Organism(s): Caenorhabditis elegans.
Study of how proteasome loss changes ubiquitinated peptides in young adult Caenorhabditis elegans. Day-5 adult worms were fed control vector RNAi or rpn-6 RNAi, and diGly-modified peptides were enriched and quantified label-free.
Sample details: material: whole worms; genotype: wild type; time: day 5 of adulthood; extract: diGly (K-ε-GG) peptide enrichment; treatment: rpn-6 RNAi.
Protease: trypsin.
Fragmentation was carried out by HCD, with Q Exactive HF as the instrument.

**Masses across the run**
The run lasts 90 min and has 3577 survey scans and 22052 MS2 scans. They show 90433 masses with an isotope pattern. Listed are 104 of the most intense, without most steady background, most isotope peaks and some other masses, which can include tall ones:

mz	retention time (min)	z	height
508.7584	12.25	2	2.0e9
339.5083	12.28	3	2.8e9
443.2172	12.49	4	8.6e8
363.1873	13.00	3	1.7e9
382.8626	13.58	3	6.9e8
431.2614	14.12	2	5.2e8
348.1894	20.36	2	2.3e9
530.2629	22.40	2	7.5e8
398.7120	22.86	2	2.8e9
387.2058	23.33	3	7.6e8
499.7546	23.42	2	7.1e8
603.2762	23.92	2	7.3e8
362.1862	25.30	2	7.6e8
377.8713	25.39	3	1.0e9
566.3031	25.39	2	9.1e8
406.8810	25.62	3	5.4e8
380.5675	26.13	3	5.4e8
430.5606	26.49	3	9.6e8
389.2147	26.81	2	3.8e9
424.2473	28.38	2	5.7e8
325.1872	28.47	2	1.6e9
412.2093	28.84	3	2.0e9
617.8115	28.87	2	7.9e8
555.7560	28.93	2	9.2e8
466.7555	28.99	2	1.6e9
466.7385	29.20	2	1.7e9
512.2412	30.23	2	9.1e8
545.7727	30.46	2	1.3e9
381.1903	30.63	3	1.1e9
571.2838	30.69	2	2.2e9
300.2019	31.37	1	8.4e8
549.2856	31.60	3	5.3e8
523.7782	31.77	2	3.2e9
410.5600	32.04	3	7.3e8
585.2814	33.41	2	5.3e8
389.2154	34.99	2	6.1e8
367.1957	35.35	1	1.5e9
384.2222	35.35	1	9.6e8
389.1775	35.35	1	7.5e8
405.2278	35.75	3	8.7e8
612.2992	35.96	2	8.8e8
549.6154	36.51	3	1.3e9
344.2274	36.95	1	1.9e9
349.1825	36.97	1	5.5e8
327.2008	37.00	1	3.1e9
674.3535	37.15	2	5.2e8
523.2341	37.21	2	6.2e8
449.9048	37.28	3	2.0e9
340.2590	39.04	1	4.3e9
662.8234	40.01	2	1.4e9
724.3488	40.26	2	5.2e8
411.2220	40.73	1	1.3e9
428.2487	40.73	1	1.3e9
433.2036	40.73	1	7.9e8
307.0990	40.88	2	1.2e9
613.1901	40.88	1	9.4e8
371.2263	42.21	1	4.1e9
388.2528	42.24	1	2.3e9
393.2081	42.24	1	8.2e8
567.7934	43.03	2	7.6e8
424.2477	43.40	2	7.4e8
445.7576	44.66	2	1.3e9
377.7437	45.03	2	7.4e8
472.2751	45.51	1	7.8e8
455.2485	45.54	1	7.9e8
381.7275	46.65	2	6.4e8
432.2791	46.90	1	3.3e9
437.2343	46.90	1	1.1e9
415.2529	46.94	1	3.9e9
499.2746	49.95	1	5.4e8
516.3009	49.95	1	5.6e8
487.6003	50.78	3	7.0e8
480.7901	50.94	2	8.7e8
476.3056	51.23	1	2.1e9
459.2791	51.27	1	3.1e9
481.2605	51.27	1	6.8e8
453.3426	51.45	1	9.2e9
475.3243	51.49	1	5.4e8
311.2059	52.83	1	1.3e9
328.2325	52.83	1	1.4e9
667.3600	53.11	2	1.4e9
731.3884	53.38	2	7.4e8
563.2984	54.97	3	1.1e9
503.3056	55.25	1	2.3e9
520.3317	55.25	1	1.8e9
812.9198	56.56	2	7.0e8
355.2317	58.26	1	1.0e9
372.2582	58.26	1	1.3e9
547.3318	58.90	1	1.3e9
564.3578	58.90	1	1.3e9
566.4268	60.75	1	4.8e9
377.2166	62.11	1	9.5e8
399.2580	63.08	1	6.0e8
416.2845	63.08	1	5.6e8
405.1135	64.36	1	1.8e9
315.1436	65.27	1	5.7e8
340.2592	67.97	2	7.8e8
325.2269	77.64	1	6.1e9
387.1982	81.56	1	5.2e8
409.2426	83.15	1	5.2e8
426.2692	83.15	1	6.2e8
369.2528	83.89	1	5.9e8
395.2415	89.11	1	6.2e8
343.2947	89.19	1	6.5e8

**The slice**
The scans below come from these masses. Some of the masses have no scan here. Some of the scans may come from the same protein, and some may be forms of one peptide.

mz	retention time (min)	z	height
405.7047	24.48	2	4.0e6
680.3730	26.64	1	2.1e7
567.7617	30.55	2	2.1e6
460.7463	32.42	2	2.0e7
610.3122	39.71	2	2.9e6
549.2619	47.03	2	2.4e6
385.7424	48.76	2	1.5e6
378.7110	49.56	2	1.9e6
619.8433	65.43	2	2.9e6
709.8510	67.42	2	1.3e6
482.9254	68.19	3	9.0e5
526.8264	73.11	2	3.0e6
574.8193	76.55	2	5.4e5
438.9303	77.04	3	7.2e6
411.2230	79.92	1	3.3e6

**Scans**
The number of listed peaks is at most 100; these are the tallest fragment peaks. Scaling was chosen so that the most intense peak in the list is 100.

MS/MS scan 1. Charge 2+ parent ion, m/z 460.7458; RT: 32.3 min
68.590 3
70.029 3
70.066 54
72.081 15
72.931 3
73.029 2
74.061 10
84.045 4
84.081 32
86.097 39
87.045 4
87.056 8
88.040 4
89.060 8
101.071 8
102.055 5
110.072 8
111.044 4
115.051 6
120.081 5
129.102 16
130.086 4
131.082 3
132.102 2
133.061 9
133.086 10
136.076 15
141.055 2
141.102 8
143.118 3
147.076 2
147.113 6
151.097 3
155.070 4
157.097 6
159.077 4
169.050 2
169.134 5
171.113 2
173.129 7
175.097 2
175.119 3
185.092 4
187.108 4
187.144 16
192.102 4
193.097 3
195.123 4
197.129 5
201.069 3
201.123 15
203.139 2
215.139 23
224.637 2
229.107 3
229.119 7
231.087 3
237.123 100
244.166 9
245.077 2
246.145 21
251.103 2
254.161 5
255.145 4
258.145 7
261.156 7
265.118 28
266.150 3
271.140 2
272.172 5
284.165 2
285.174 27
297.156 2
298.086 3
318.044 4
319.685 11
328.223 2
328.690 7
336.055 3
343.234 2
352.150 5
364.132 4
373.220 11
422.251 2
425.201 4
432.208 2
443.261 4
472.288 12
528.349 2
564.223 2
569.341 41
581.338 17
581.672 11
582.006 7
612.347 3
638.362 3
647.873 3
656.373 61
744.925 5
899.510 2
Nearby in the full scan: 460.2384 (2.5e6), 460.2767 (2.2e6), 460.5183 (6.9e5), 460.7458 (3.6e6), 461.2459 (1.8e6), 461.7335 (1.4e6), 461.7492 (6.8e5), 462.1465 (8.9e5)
Ion assignments: y1 +R 175.119; y2 +P 272.172; y3 +T 373.220; y4 +V 472.288; y5 +P 569.341; y5(2+) 285.174; y6 +S 656.373; y6(2+) 328.690; b2 +TY 265.118; b3 +S 352.150; y2-H2O 254.161; y2-NH3 255.145; y6-H2O 638.362; y6-H2O(2+) 319.685; a1 74.061; a2 237.123; int(SP-CO) 157.097; int(PV-CO) 169.134; int(VT-CO) 173.129; int(SP) 185.092; int(PV) 197.129; int(VT) 201.123; int(YS) 251.103; imm(P) 70.066; imm(V) 72.081; imm(Y) 136.076
Peptide call: TYSPVTPR (firm, 98%)
From: SHSP domain-containing protein (hsp-43, B0M0L8)

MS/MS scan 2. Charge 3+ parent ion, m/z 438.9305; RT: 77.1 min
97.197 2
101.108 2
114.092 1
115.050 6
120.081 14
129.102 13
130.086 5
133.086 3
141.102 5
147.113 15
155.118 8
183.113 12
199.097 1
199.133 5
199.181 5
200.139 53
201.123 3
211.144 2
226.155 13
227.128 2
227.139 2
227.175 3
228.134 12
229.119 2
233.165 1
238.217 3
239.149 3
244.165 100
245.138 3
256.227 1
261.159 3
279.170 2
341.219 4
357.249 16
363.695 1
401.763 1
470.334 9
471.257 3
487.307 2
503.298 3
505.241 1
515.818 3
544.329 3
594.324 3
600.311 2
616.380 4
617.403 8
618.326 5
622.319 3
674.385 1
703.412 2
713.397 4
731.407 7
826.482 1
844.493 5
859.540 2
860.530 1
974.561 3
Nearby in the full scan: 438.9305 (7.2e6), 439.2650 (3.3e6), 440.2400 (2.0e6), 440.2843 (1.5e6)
Ion assignments: y1 +K 147.113; y2 +P 244.165; y3 +I 357.249; y4 +L 470.334; y5 +F 617.403; y6 +K[GG] 859.540; y7 +D 974.561; y8(2+) +L 544.329; b2 +NL 228.134; b3 +L 341.219; y1-H2O 129.102; y1-NH3 130.086; y2-H2O 226.155; y2-NH3 227.139; b7-NH3(2+) 471.257; a2 200.139; int(LL-CO) 199.181; int(LD-CO) 201.123; int(IP) 211.144; int(LL) 227.175; int(LD) 229.119; int(FL-CO) 233.165; int(FL) 261.159; int(K[GG]FL) 503.298; int(DK[GG]F) 505.241; int(K[GG]FLI) 616.380; int(LDK[GG]F) 618.326; imm(K) 101.108; imm(F) 120.081
Peptide call: NLLDK[GG]FLIPK (firm, 99%)
From: 14-3-3-like protein 2 (ftt-2, Q20655)

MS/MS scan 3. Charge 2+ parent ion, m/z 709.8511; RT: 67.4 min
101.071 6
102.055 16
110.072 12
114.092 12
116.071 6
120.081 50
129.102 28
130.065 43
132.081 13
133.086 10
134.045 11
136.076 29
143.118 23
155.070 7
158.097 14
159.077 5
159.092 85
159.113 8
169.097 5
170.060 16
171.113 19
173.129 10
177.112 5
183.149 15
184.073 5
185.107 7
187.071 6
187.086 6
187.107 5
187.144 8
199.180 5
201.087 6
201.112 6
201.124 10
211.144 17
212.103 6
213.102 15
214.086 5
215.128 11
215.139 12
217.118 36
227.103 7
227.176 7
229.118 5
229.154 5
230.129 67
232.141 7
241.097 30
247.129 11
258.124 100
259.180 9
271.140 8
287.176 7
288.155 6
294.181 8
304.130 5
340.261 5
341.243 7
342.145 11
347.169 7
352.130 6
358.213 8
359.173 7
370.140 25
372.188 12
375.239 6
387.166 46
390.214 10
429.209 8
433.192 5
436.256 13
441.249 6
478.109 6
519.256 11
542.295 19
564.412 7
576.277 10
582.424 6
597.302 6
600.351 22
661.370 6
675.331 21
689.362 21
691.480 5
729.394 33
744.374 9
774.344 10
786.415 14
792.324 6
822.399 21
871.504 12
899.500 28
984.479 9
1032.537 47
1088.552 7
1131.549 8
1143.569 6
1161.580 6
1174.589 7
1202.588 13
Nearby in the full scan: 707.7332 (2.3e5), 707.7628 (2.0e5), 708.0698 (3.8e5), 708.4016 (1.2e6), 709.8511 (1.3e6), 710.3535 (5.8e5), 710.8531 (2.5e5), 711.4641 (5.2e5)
Ion assignments: y1 +D 134.045; y2 +I 247.129; y4 +EG 433.192; y5 +K[GG] 675.331; y6 +F 822.399; y8 +PI 1032.537; y9 +E 1161.580; b2 +WA 258.124; b3 +E 387.166; b5 +PI 597.302; b6 +F 744.374; y2-H2O 229.118; y9-H2O 1143.569; a2 230.129; a3 359.173; int(PIF) 358.213; int(K[GG]EG) 429.209; int(FK[GG]E) 519.256; int(K[GG]EGI) 542.295; int(FK[GG]EG) 576.277; int(PIFK[GG]) 600.351; int(PIFK[GG]E) 729.394; int(PIFK[GG]EG) 786.415; imm(E) 102.055; imm(F) 120.081; imm(W) 159.092
Peptide call: WAEPIFK[GG]EGID (firm, 99%)
From: SHSP domain-containing protein (hsp-43, B0M0L8)

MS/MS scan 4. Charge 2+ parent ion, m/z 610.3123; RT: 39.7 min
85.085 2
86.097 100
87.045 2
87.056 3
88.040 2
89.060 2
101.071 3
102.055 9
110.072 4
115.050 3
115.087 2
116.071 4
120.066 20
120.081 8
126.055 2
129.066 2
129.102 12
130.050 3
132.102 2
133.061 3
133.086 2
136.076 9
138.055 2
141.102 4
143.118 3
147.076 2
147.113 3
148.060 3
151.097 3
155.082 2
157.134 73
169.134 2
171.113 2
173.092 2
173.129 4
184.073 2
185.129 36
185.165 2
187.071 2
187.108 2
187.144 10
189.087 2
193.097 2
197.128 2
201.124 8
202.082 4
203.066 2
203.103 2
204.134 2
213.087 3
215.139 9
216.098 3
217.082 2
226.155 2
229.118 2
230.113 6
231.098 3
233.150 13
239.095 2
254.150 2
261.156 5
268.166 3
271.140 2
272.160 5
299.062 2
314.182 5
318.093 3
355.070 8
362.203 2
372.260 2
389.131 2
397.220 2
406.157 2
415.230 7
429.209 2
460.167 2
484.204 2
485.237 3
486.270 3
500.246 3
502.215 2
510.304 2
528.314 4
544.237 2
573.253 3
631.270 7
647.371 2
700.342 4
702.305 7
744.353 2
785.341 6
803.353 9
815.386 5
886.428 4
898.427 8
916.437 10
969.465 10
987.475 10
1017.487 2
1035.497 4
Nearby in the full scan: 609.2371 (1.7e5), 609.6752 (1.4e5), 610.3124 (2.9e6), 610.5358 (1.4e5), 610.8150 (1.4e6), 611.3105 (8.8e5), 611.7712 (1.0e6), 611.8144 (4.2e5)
Ion assignments: y1 +T 120.066; y2 +I 233.150; y5 +K[GG]AT 647.371; y9 1035.497; b2 +AL 185.129; b3 +S 272.160; b5 +DD 502.215; b6 +A 573.253; b7 +K[GG] 815.386; b8 +A 886.428; b9 +T 987.475; y1-H2O 102.055; y2-H2O 215.139; y9-H2O 1017.487; b3-H2O 254.150; b5-H2O 484.204; b9-H2O 969.465; b9-H2O(2+) 485.237; a2 157.134; int(AT-H2O) 155.082; int(AT) 173.092; int(LS-CO) 173.129; int(DA) 187.071; int(LS) 201.124; int(SD) 203.066; int(AK[GG]) 314.182; int(SDD) 318.093; int(SDDA) 389.131; int(K[GG]AT-H2O) 397.220; int(K[GG]AT) 415.230; int(DAK[GG]) 429.209; int(AK[GG]AT) 486.270; int(DAK[GG]A) 500.246; int(K[GG]ATI) 528.314; int(DDAK[GG]) 544.237; imm(L/I) 86.097; imm(D) 88.040
Peptide call: ALSDDAK[GG]ATIT (firm, 99%)
From: Fatty-acid and retinol-binding protein 2 (far-2, P34383)

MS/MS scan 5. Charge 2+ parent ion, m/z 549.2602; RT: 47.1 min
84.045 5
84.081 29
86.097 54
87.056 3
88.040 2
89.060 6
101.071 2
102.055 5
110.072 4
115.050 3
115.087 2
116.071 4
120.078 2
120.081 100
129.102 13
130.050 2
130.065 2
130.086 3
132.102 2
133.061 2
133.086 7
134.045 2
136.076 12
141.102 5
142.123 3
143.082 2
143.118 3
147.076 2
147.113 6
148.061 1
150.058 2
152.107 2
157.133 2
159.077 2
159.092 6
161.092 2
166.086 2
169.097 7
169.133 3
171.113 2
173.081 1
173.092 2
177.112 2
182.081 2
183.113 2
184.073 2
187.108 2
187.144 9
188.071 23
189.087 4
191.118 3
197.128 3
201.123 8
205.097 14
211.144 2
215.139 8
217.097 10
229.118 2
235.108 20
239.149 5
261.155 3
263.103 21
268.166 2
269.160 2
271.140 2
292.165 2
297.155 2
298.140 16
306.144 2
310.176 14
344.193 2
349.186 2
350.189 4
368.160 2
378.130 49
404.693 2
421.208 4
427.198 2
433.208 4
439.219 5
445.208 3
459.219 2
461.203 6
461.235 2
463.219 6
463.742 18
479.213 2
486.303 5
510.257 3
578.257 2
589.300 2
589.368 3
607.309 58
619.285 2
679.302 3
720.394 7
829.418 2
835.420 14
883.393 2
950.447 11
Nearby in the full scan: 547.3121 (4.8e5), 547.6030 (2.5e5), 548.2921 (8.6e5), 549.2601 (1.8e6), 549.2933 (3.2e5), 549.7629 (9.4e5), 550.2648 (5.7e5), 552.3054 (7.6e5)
Ion assignments: y1 +K 147.113; y2 +Y 310.176; y3 +E 439.219; y4 +A 510.257; y5 +P 607.309; y6 +I 720.394; y7 +D 835.420; y8 +D 950.447; b2 +FD 263.103; b3 +D 378.130; y1-H2O 129.102; y1-NH3 130.086; y2-H2O 292.165; y3-H2O 421.208; y5-H2O 589.300; a2 235.108; int(PA-CO) 141.102; int(PA) 169.097; int(DI-CO) 201.123; int(IP) 211.144; int(DI) 229.118; int(PAE) 298.140; int(PAEY) 461.203; imm(E-H2O) 84.045; imm(K-NH3) 84.081; imm(L/I) 86.097; imm(D) 88.040; imm(E) 102.055; imm(F) 120.081; imm(Y) 136.076
Peptide call: FDDIPAEYK (firm, 99%)
From: Fatty-acid and retinol-binding protein 2 (far-2, P34383)

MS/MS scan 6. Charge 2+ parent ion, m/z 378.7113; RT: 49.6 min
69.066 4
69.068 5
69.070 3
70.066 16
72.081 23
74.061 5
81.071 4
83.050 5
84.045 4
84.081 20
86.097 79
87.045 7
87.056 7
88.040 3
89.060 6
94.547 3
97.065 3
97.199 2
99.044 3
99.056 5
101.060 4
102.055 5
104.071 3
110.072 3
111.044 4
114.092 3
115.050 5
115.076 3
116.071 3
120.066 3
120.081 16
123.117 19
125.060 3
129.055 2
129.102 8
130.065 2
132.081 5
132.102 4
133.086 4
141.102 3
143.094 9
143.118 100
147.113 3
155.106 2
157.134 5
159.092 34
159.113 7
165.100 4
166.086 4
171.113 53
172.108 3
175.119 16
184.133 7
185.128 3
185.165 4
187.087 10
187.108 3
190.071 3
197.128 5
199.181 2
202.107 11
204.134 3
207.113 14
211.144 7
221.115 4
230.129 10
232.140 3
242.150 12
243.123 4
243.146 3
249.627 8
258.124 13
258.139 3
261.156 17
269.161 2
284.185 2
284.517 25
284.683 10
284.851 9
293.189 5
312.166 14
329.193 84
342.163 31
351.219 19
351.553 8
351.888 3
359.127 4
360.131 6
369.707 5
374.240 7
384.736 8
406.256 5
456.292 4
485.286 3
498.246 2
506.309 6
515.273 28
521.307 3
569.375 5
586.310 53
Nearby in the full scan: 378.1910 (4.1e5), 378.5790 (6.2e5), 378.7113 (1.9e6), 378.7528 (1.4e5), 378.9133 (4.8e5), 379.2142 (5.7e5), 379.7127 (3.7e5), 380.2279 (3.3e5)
Ion assignments: none
Peptide call: unidentified

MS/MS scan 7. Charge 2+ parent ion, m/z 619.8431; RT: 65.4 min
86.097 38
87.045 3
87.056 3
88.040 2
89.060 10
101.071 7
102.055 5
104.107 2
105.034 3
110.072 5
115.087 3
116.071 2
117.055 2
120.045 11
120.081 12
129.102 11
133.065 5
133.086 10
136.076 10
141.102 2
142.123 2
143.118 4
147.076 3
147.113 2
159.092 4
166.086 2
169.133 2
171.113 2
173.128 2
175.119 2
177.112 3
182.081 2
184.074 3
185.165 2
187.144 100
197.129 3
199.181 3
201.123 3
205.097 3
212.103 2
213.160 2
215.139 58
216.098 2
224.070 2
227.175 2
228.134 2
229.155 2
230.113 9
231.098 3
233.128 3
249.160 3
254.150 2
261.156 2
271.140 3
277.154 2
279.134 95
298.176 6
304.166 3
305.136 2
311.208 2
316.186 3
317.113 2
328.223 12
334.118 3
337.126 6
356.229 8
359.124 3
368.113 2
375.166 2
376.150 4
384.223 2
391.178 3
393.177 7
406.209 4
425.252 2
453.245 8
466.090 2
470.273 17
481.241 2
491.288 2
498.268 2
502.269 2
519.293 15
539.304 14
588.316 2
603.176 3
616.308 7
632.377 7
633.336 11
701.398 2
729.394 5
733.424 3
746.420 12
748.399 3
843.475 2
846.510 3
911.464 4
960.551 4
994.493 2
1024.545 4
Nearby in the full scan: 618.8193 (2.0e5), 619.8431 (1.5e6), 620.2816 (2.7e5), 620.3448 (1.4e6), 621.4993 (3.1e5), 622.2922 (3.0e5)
Ion assignments: y1 +Y 182.081; y2 +P 279.134; y3 +N 393.177; y5 +K[GG]L 748.399; y6 +Y 911.464; y7 +L 1024.545; b2 +TL 215.139; b3 +L 328.223; b4 +Y 491.288; b5 +K[GG] 733.424; b6 +L 846.510; b7 +N 960.551; y3-H2O 375.166; y3-NH3 376.150; b2-H2O 197.129; a2 187.144; int(LL-CO) 199.181; int(NP) 212.103; int(LL) 227.175; int(LN) 228.134; int(LY-CO) 249.160; int(LY) 277.154; int(K[GG]L) 356.229; int(YK[GG]) 406.209; int(K[GG]LN) 470.273; int(LYK[GG]) 519.293; int(LLYK[GG]) 632.377; int(YK[GG]LN) 633.336; imm(L/I) 86.097; imm(N) 87.056; imm(Y) 136.076
Peptide call: TLLYK[GG]LNPY (firm, 99%)
From: Large ribosomal subunit protein uL4 (rpl-4, O02056)

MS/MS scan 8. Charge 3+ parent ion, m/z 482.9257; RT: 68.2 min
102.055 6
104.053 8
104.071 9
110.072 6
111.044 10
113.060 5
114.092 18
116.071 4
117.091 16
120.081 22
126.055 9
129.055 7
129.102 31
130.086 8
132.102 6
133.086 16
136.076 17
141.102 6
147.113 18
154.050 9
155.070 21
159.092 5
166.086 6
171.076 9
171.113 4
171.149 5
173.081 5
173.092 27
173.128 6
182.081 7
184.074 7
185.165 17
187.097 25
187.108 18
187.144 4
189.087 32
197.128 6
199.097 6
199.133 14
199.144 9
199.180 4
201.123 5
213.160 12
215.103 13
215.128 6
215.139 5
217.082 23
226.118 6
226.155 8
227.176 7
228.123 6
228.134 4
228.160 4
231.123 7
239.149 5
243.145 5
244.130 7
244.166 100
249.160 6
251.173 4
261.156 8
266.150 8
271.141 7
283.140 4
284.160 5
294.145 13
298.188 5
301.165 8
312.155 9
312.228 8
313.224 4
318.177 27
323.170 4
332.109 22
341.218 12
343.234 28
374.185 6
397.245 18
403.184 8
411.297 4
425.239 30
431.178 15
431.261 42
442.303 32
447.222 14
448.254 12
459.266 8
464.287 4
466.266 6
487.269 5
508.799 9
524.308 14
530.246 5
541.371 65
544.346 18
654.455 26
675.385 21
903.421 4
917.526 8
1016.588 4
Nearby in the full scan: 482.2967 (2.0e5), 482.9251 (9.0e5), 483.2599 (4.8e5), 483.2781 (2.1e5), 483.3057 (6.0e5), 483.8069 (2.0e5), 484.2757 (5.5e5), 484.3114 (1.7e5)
Ion assignments: y1 +K 147.113; y2 +N 261.156; y3 +G 318.177; y4 +L 431.261; y5 +I 544.346; y6 +M 675.385; y7 +K[GG] 917.526; y7(2+) 459.266; y8 +V 1016.588; y8(2+) 508.799; b2 +SE 217.082; b3 +D 332.109; b4 +V 431.178; b5 +V 530.246; b7 +K[GG]M 903.421; y1-H2O 129.102; y1-NH3 130.086; y2-H2O 243.145; y2-NH3 244.130; a2 189.087; a4 403.184; int(K[GG]MI) 487.269; imm(E) 102.055; imm(M) 104.053
Peptide call: SEDVVK[GG]MILGNK (firm, 99%)
From: Ras-related protein Rab-10 (rab-10, Q94148)

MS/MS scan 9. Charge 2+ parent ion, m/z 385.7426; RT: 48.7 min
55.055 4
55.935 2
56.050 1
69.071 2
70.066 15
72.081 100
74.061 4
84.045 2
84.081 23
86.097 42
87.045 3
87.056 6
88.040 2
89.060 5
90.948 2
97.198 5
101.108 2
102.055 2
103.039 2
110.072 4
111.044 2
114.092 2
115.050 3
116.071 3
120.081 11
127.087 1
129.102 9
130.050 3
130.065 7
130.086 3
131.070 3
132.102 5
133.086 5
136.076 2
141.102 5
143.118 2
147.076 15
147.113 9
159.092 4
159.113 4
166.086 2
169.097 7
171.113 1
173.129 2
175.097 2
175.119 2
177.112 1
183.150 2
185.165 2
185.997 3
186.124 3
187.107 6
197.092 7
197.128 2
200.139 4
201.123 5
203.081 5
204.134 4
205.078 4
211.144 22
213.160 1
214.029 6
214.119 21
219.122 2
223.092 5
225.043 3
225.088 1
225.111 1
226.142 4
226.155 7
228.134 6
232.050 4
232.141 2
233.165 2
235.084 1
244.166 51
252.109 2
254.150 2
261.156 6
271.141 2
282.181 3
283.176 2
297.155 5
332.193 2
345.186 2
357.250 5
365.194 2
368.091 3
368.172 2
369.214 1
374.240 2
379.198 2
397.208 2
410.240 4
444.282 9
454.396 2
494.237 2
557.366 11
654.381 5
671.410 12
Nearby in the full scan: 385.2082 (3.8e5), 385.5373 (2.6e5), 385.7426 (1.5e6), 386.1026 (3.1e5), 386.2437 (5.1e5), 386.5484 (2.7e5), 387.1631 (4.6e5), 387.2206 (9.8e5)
Ion assignments: y1 +K 147.113; y2 +P 244.166; y3 +I 357.250; y4 +S 444.282; y5 +I 557.366; y6 +N 671.410; b2 +VN 214.119; y1-H2O 129.102; y1-NH3 130.086; y2-H2O 226.155; y6-NH3 654.381; b2-NH3 197.092; b4-NH3 397.208; a2 186.124; int(IS-CO) 173.129; int(IP-CO) 183.150; int(NI-CO) 200.139; int(IS) 201.123; int(IP) 211.144; int(NI) 228.134; imm(P) 70.066; imm(V) 72.081; imm(K-NH3) 84.081; imm(L/I) 86.097; imm(N) 87.056; imm(K) 101.108
Peptide call: VNISIPK (firm, 99%)
From: K Homology domain-containing protein (vgln-1, Q17832)

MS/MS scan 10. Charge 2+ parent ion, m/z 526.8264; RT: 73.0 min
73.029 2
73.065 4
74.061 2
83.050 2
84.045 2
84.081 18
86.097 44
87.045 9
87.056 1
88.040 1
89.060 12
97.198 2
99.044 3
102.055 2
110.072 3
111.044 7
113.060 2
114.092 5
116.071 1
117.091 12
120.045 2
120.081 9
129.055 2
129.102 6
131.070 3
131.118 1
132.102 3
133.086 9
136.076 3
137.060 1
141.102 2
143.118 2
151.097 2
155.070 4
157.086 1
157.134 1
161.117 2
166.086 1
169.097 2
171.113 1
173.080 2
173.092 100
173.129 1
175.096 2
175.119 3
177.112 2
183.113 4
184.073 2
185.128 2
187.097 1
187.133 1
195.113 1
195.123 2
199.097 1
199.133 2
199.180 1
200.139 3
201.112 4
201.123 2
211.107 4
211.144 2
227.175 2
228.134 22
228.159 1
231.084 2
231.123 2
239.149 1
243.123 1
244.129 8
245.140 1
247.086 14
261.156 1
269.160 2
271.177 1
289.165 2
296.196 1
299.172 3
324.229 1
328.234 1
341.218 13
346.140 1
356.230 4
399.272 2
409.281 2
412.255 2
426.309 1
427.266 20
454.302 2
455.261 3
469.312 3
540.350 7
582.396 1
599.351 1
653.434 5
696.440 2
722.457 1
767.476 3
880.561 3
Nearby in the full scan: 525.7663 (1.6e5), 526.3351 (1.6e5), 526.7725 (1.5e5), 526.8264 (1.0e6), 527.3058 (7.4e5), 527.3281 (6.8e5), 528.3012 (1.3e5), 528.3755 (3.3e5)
Ion assignments: y2 +PG 173.092; y3 +A 244.129; y5 +K[GG]L 599.351; b2 +LN 228.134; b3 +L 341.218; b4 +L 454.302; b5 +K[GG] 696.440; b7 +LA 880.561; b2-NH3 211.107; a2 200.139; a4 426.309; int(AP-CO) 141.102; int(LA-CO) 157.134; int(AP) 169.097; int(LA) 185.128; int(LL-CO) 199.180; int(LL) 227.175; int(LK[GG]-CO) 328.234; int(LK[GG]) 356.230; int(K[GG]LA) 427.266; int(LLK[GG]) 469.312; int(LK[GG]LA) 540.350; int(LLK[GG]L) 582.396; imm(L/I) 86.097; imm(N) 87.056
Peptide call: LNLLK[GG]LAPG (good, 95%)
From: Large ribosomal subunit protein uL4 (rpl-4, O02056)

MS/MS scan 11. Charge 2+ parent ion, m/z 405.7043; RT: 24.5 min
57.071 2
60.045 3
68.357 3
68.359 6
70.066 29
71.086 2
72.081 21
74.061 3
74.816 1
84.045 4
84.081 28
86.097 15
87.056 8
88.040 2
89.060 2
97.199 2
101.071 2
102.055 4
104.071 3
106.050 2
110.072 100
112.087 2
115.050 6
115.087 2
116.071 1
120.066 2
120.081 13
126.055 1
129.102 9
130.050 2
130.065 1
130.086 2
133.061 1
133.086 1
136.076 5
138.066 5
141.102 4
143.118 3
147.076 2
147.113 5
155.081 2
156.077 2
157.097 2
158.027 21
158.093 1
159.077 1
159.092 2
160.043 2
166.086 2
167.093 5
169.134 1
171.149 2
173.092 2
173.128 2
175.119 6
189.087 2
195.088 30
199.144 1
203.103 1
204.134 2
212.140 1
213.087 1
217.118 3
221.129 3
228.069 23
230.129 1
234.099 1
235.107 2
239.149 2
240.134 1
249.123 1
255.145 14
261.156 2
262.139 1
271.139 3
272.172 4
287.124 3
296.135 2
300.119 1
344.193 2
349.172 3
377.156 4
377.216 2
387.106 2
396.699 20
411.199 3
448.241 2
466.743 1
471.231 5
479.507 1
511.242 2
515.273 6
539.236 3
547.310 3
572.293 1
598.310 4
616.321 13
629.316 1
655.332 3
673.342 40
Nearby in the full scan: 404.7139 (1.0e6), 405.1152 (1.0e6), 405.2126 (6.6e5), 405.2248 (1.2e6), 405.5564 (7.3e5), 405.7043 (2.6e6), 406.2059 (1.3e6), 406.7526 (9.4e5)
Ion assignments: y1 +R 175.119; y2 +P 272.172; y4 +GW 515.273; y5 +T 616.321; y6 +G 673.342; b2 +HG 195.088; b3 +T 296.135; b5 +GW 539.236; y1-NH3 158.093; y2-NH3 255.145; y5-H2O 598.310; y6-H2O 655.332; a2 167.093; a5 511.242; precursor-H2O(2+) 396.699; int(GT) 159.077; imm(P) 70.066; imm(T) 74.061; imm(H) 110.072; imm(R-NH3) 112.087; imm(W) 159.092
Peptide call: HGTGWPR (tentative, 55%)
From: Cysteine and histidine-rich domain-containing protein 1 (chp-1, G5EEI8), if the peptide is right

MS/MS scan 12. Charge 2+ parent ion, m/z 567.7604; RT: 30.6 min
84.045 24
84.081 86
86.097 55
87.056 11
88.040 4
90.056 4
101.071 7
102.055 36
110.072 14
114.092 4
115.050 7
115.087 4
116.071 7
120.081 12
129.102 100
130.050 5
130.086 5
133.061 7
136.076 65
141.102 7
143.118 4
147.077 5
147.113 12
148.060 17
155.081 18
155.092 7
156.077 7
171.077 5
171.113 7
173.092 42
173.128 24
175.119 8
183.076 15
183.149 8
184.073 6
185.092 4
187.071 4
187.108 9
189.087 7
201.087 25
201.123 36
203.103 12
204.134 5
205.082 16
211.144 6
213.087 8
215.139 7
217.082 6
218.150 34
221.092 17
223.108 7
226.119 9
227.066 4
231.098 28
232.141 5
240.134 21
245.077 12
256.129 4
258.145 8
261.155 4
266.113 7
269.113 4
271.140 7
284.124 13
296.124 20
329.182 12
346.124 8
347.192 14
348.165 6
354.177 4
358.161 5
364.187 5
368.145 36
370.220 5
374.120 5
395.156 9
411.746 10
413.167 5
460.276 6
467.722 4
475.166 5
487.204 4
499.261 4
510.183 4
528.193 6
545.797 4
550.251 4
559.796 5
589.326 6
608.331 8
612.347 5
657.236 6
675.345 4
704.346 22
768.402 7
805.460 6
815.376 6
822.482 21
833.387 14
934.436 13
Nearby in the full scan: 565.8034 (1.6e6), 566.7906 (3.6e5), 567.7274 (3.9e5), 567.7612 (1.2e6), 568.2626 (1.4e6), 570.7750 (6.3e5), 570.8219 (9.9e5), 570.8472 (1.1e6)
Ion assignments: y1 +A 90.056; y2 +K 218.150; y3 +E 347.192; y4 +I 460.276; y6 +DE 704.346; y7 +E 833.387; y8 +T 934.436; y8(2+) 467.722; b2 +EA 201.087; y2-NH3 201.123; y3-H2O 329.182; y7-H2O 815.376; b2-H2O 183.076; b3-H2O 284.124; b4-H2O 413.167; b5-H2O 528.193; b6-H2O 657.236; a1 102.055; a2 173.092; int(TED) 346.124; int(DEI) 358.161; int(EDE) 374.120; int(TEDE) 475.166; int(EDEI) 487.204; imm(E-H2O) 84.045; imm(K-NH3) 84.081; imm(L/I) 86.097; imm(D) 88.040
Peptide call: EATEDEIEKA (firm, 99%)
From: STI1 domain-containing protein (hip-1, G5EE04)

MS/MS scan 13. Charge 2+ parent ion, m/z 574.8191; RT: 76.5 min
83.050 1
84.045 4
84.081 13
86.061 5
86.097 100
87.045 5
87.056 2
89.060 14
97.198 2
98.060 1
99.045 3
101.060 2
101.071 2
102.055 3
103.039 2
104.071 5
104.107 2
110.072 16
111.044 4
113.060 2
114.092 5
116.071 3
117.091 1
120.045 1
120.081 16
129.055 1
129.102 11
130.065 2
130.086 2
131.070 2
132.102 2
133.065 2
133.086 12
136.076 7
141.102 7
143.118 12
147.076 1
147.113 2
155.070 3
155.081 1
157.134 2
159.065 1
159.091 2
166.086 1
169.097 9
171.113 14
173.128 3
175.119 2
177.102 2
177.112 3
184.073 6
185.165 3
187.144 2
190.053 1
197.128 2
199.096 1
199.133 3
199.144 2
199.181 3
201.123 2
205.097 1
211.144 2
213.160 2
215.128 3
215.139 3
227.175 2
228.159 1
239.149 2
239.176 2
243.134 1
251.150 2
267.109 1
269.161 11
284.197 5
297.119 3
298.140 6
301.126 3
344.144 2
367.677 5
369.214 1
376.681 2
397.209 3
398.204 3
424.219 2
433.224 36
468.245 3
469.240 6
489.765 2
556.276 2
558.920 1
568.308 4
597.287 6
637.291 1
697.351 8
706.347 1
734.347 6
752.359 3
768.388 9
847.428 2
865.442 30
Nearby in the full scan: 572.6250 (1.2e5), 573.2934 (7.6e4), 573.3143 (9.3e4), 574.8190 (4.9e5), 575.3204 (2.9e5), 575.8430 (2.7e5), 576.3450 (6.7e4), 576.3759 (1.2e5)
Ion assignments: y1 +L 132.102; y2 +H 269.161; y3 +E 398.204; y4 +A 469.240; y5 +V 568.308; y6 +E 697.351; y7 +A 768.388; y8 +P 865.442; y8(2+) 433.224; y9(2+) +I 489.765; b2 +GL 171.113; b3 +I 284.197; y1-H2O 114.092; y2-H2O 251.150; y8-H2O 847.428; y8-H2O(2+) 424.219; a2 143.118; int(PA-CO) 141.102; int(PA) 169.097; int(LI-CO) 199.181; int(IP) 211.144; int(LI) 227.175; int(EH) 267.109; int(PAE) 298.140; int(PAEV) 397.209; int(PAEVA) 468.245; int(PAEVAE) 597.287; imm(E-H2O) 84.045; imm(L/I) 86.097; imm(E) 102.055; imm(H) 110.072
Peptide call: GLIPAEVAEHL (firm, 99%)
From: Fatty-acid and retinol-binding protein 2 (far-2, P34383)

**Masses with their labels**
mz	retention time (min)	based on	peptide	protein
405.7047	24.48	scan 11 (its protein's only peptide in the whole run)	HGTGWPR (uncertain)	chp-1, if the peptide is right (rests on one peptide)
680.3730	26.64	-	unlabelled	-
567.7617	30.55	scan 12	EATEDEIEKA	hip-1
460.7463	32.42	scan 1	TYSPVTPR	hsp-43
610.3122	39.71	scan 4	ALSDDAK[GG]ATIT	far-2
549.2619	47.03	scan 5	FDDIPAEYK	far-2
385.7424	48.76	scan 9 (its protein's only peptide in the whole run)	VNISIPK	vgln-1 (rests on one peptide)
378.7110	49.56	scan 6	unlabelled	-
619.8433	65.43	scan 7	TLLYK[GG]LNPY	rpl-4
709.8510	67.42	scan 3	WAEPIFK[GG]EGID	hsp-43
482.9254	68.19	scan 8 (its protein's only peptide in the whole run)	SEDVVK[GG]MILGNK	rab-10 (rests on one peptide)
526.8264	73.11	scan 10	LNLLK[GG]LAPG	rpl-4
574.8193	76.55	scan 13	GLIPAEVAEHL	far-2
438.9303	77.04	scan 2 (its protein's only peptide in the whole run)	NLLDK[GG]FLIPK	ftt-2 (rests on one peptide)
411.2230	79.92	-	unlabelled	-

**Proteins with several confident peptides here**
- Scans 1 and 3: 2 peptides of SHSP domain-containing protein (hsp-43, B0M0L8). These scans cover residues 92-102 and 287-294 of its 393 residues.
- Scans 4, 5 and 13: 3 peptides of Fatty-acid and retinol-binding protein 2 (far-2, P34383). These scans cover residues 27-46 and 148-158 of its 182 residues.
- Scans 7 and 10: 2 peptides of Large ribosomal subunit protein uL4 (rpl-4, O02056). These scans cover residues 234-242 and 323-331 of its 345 residues.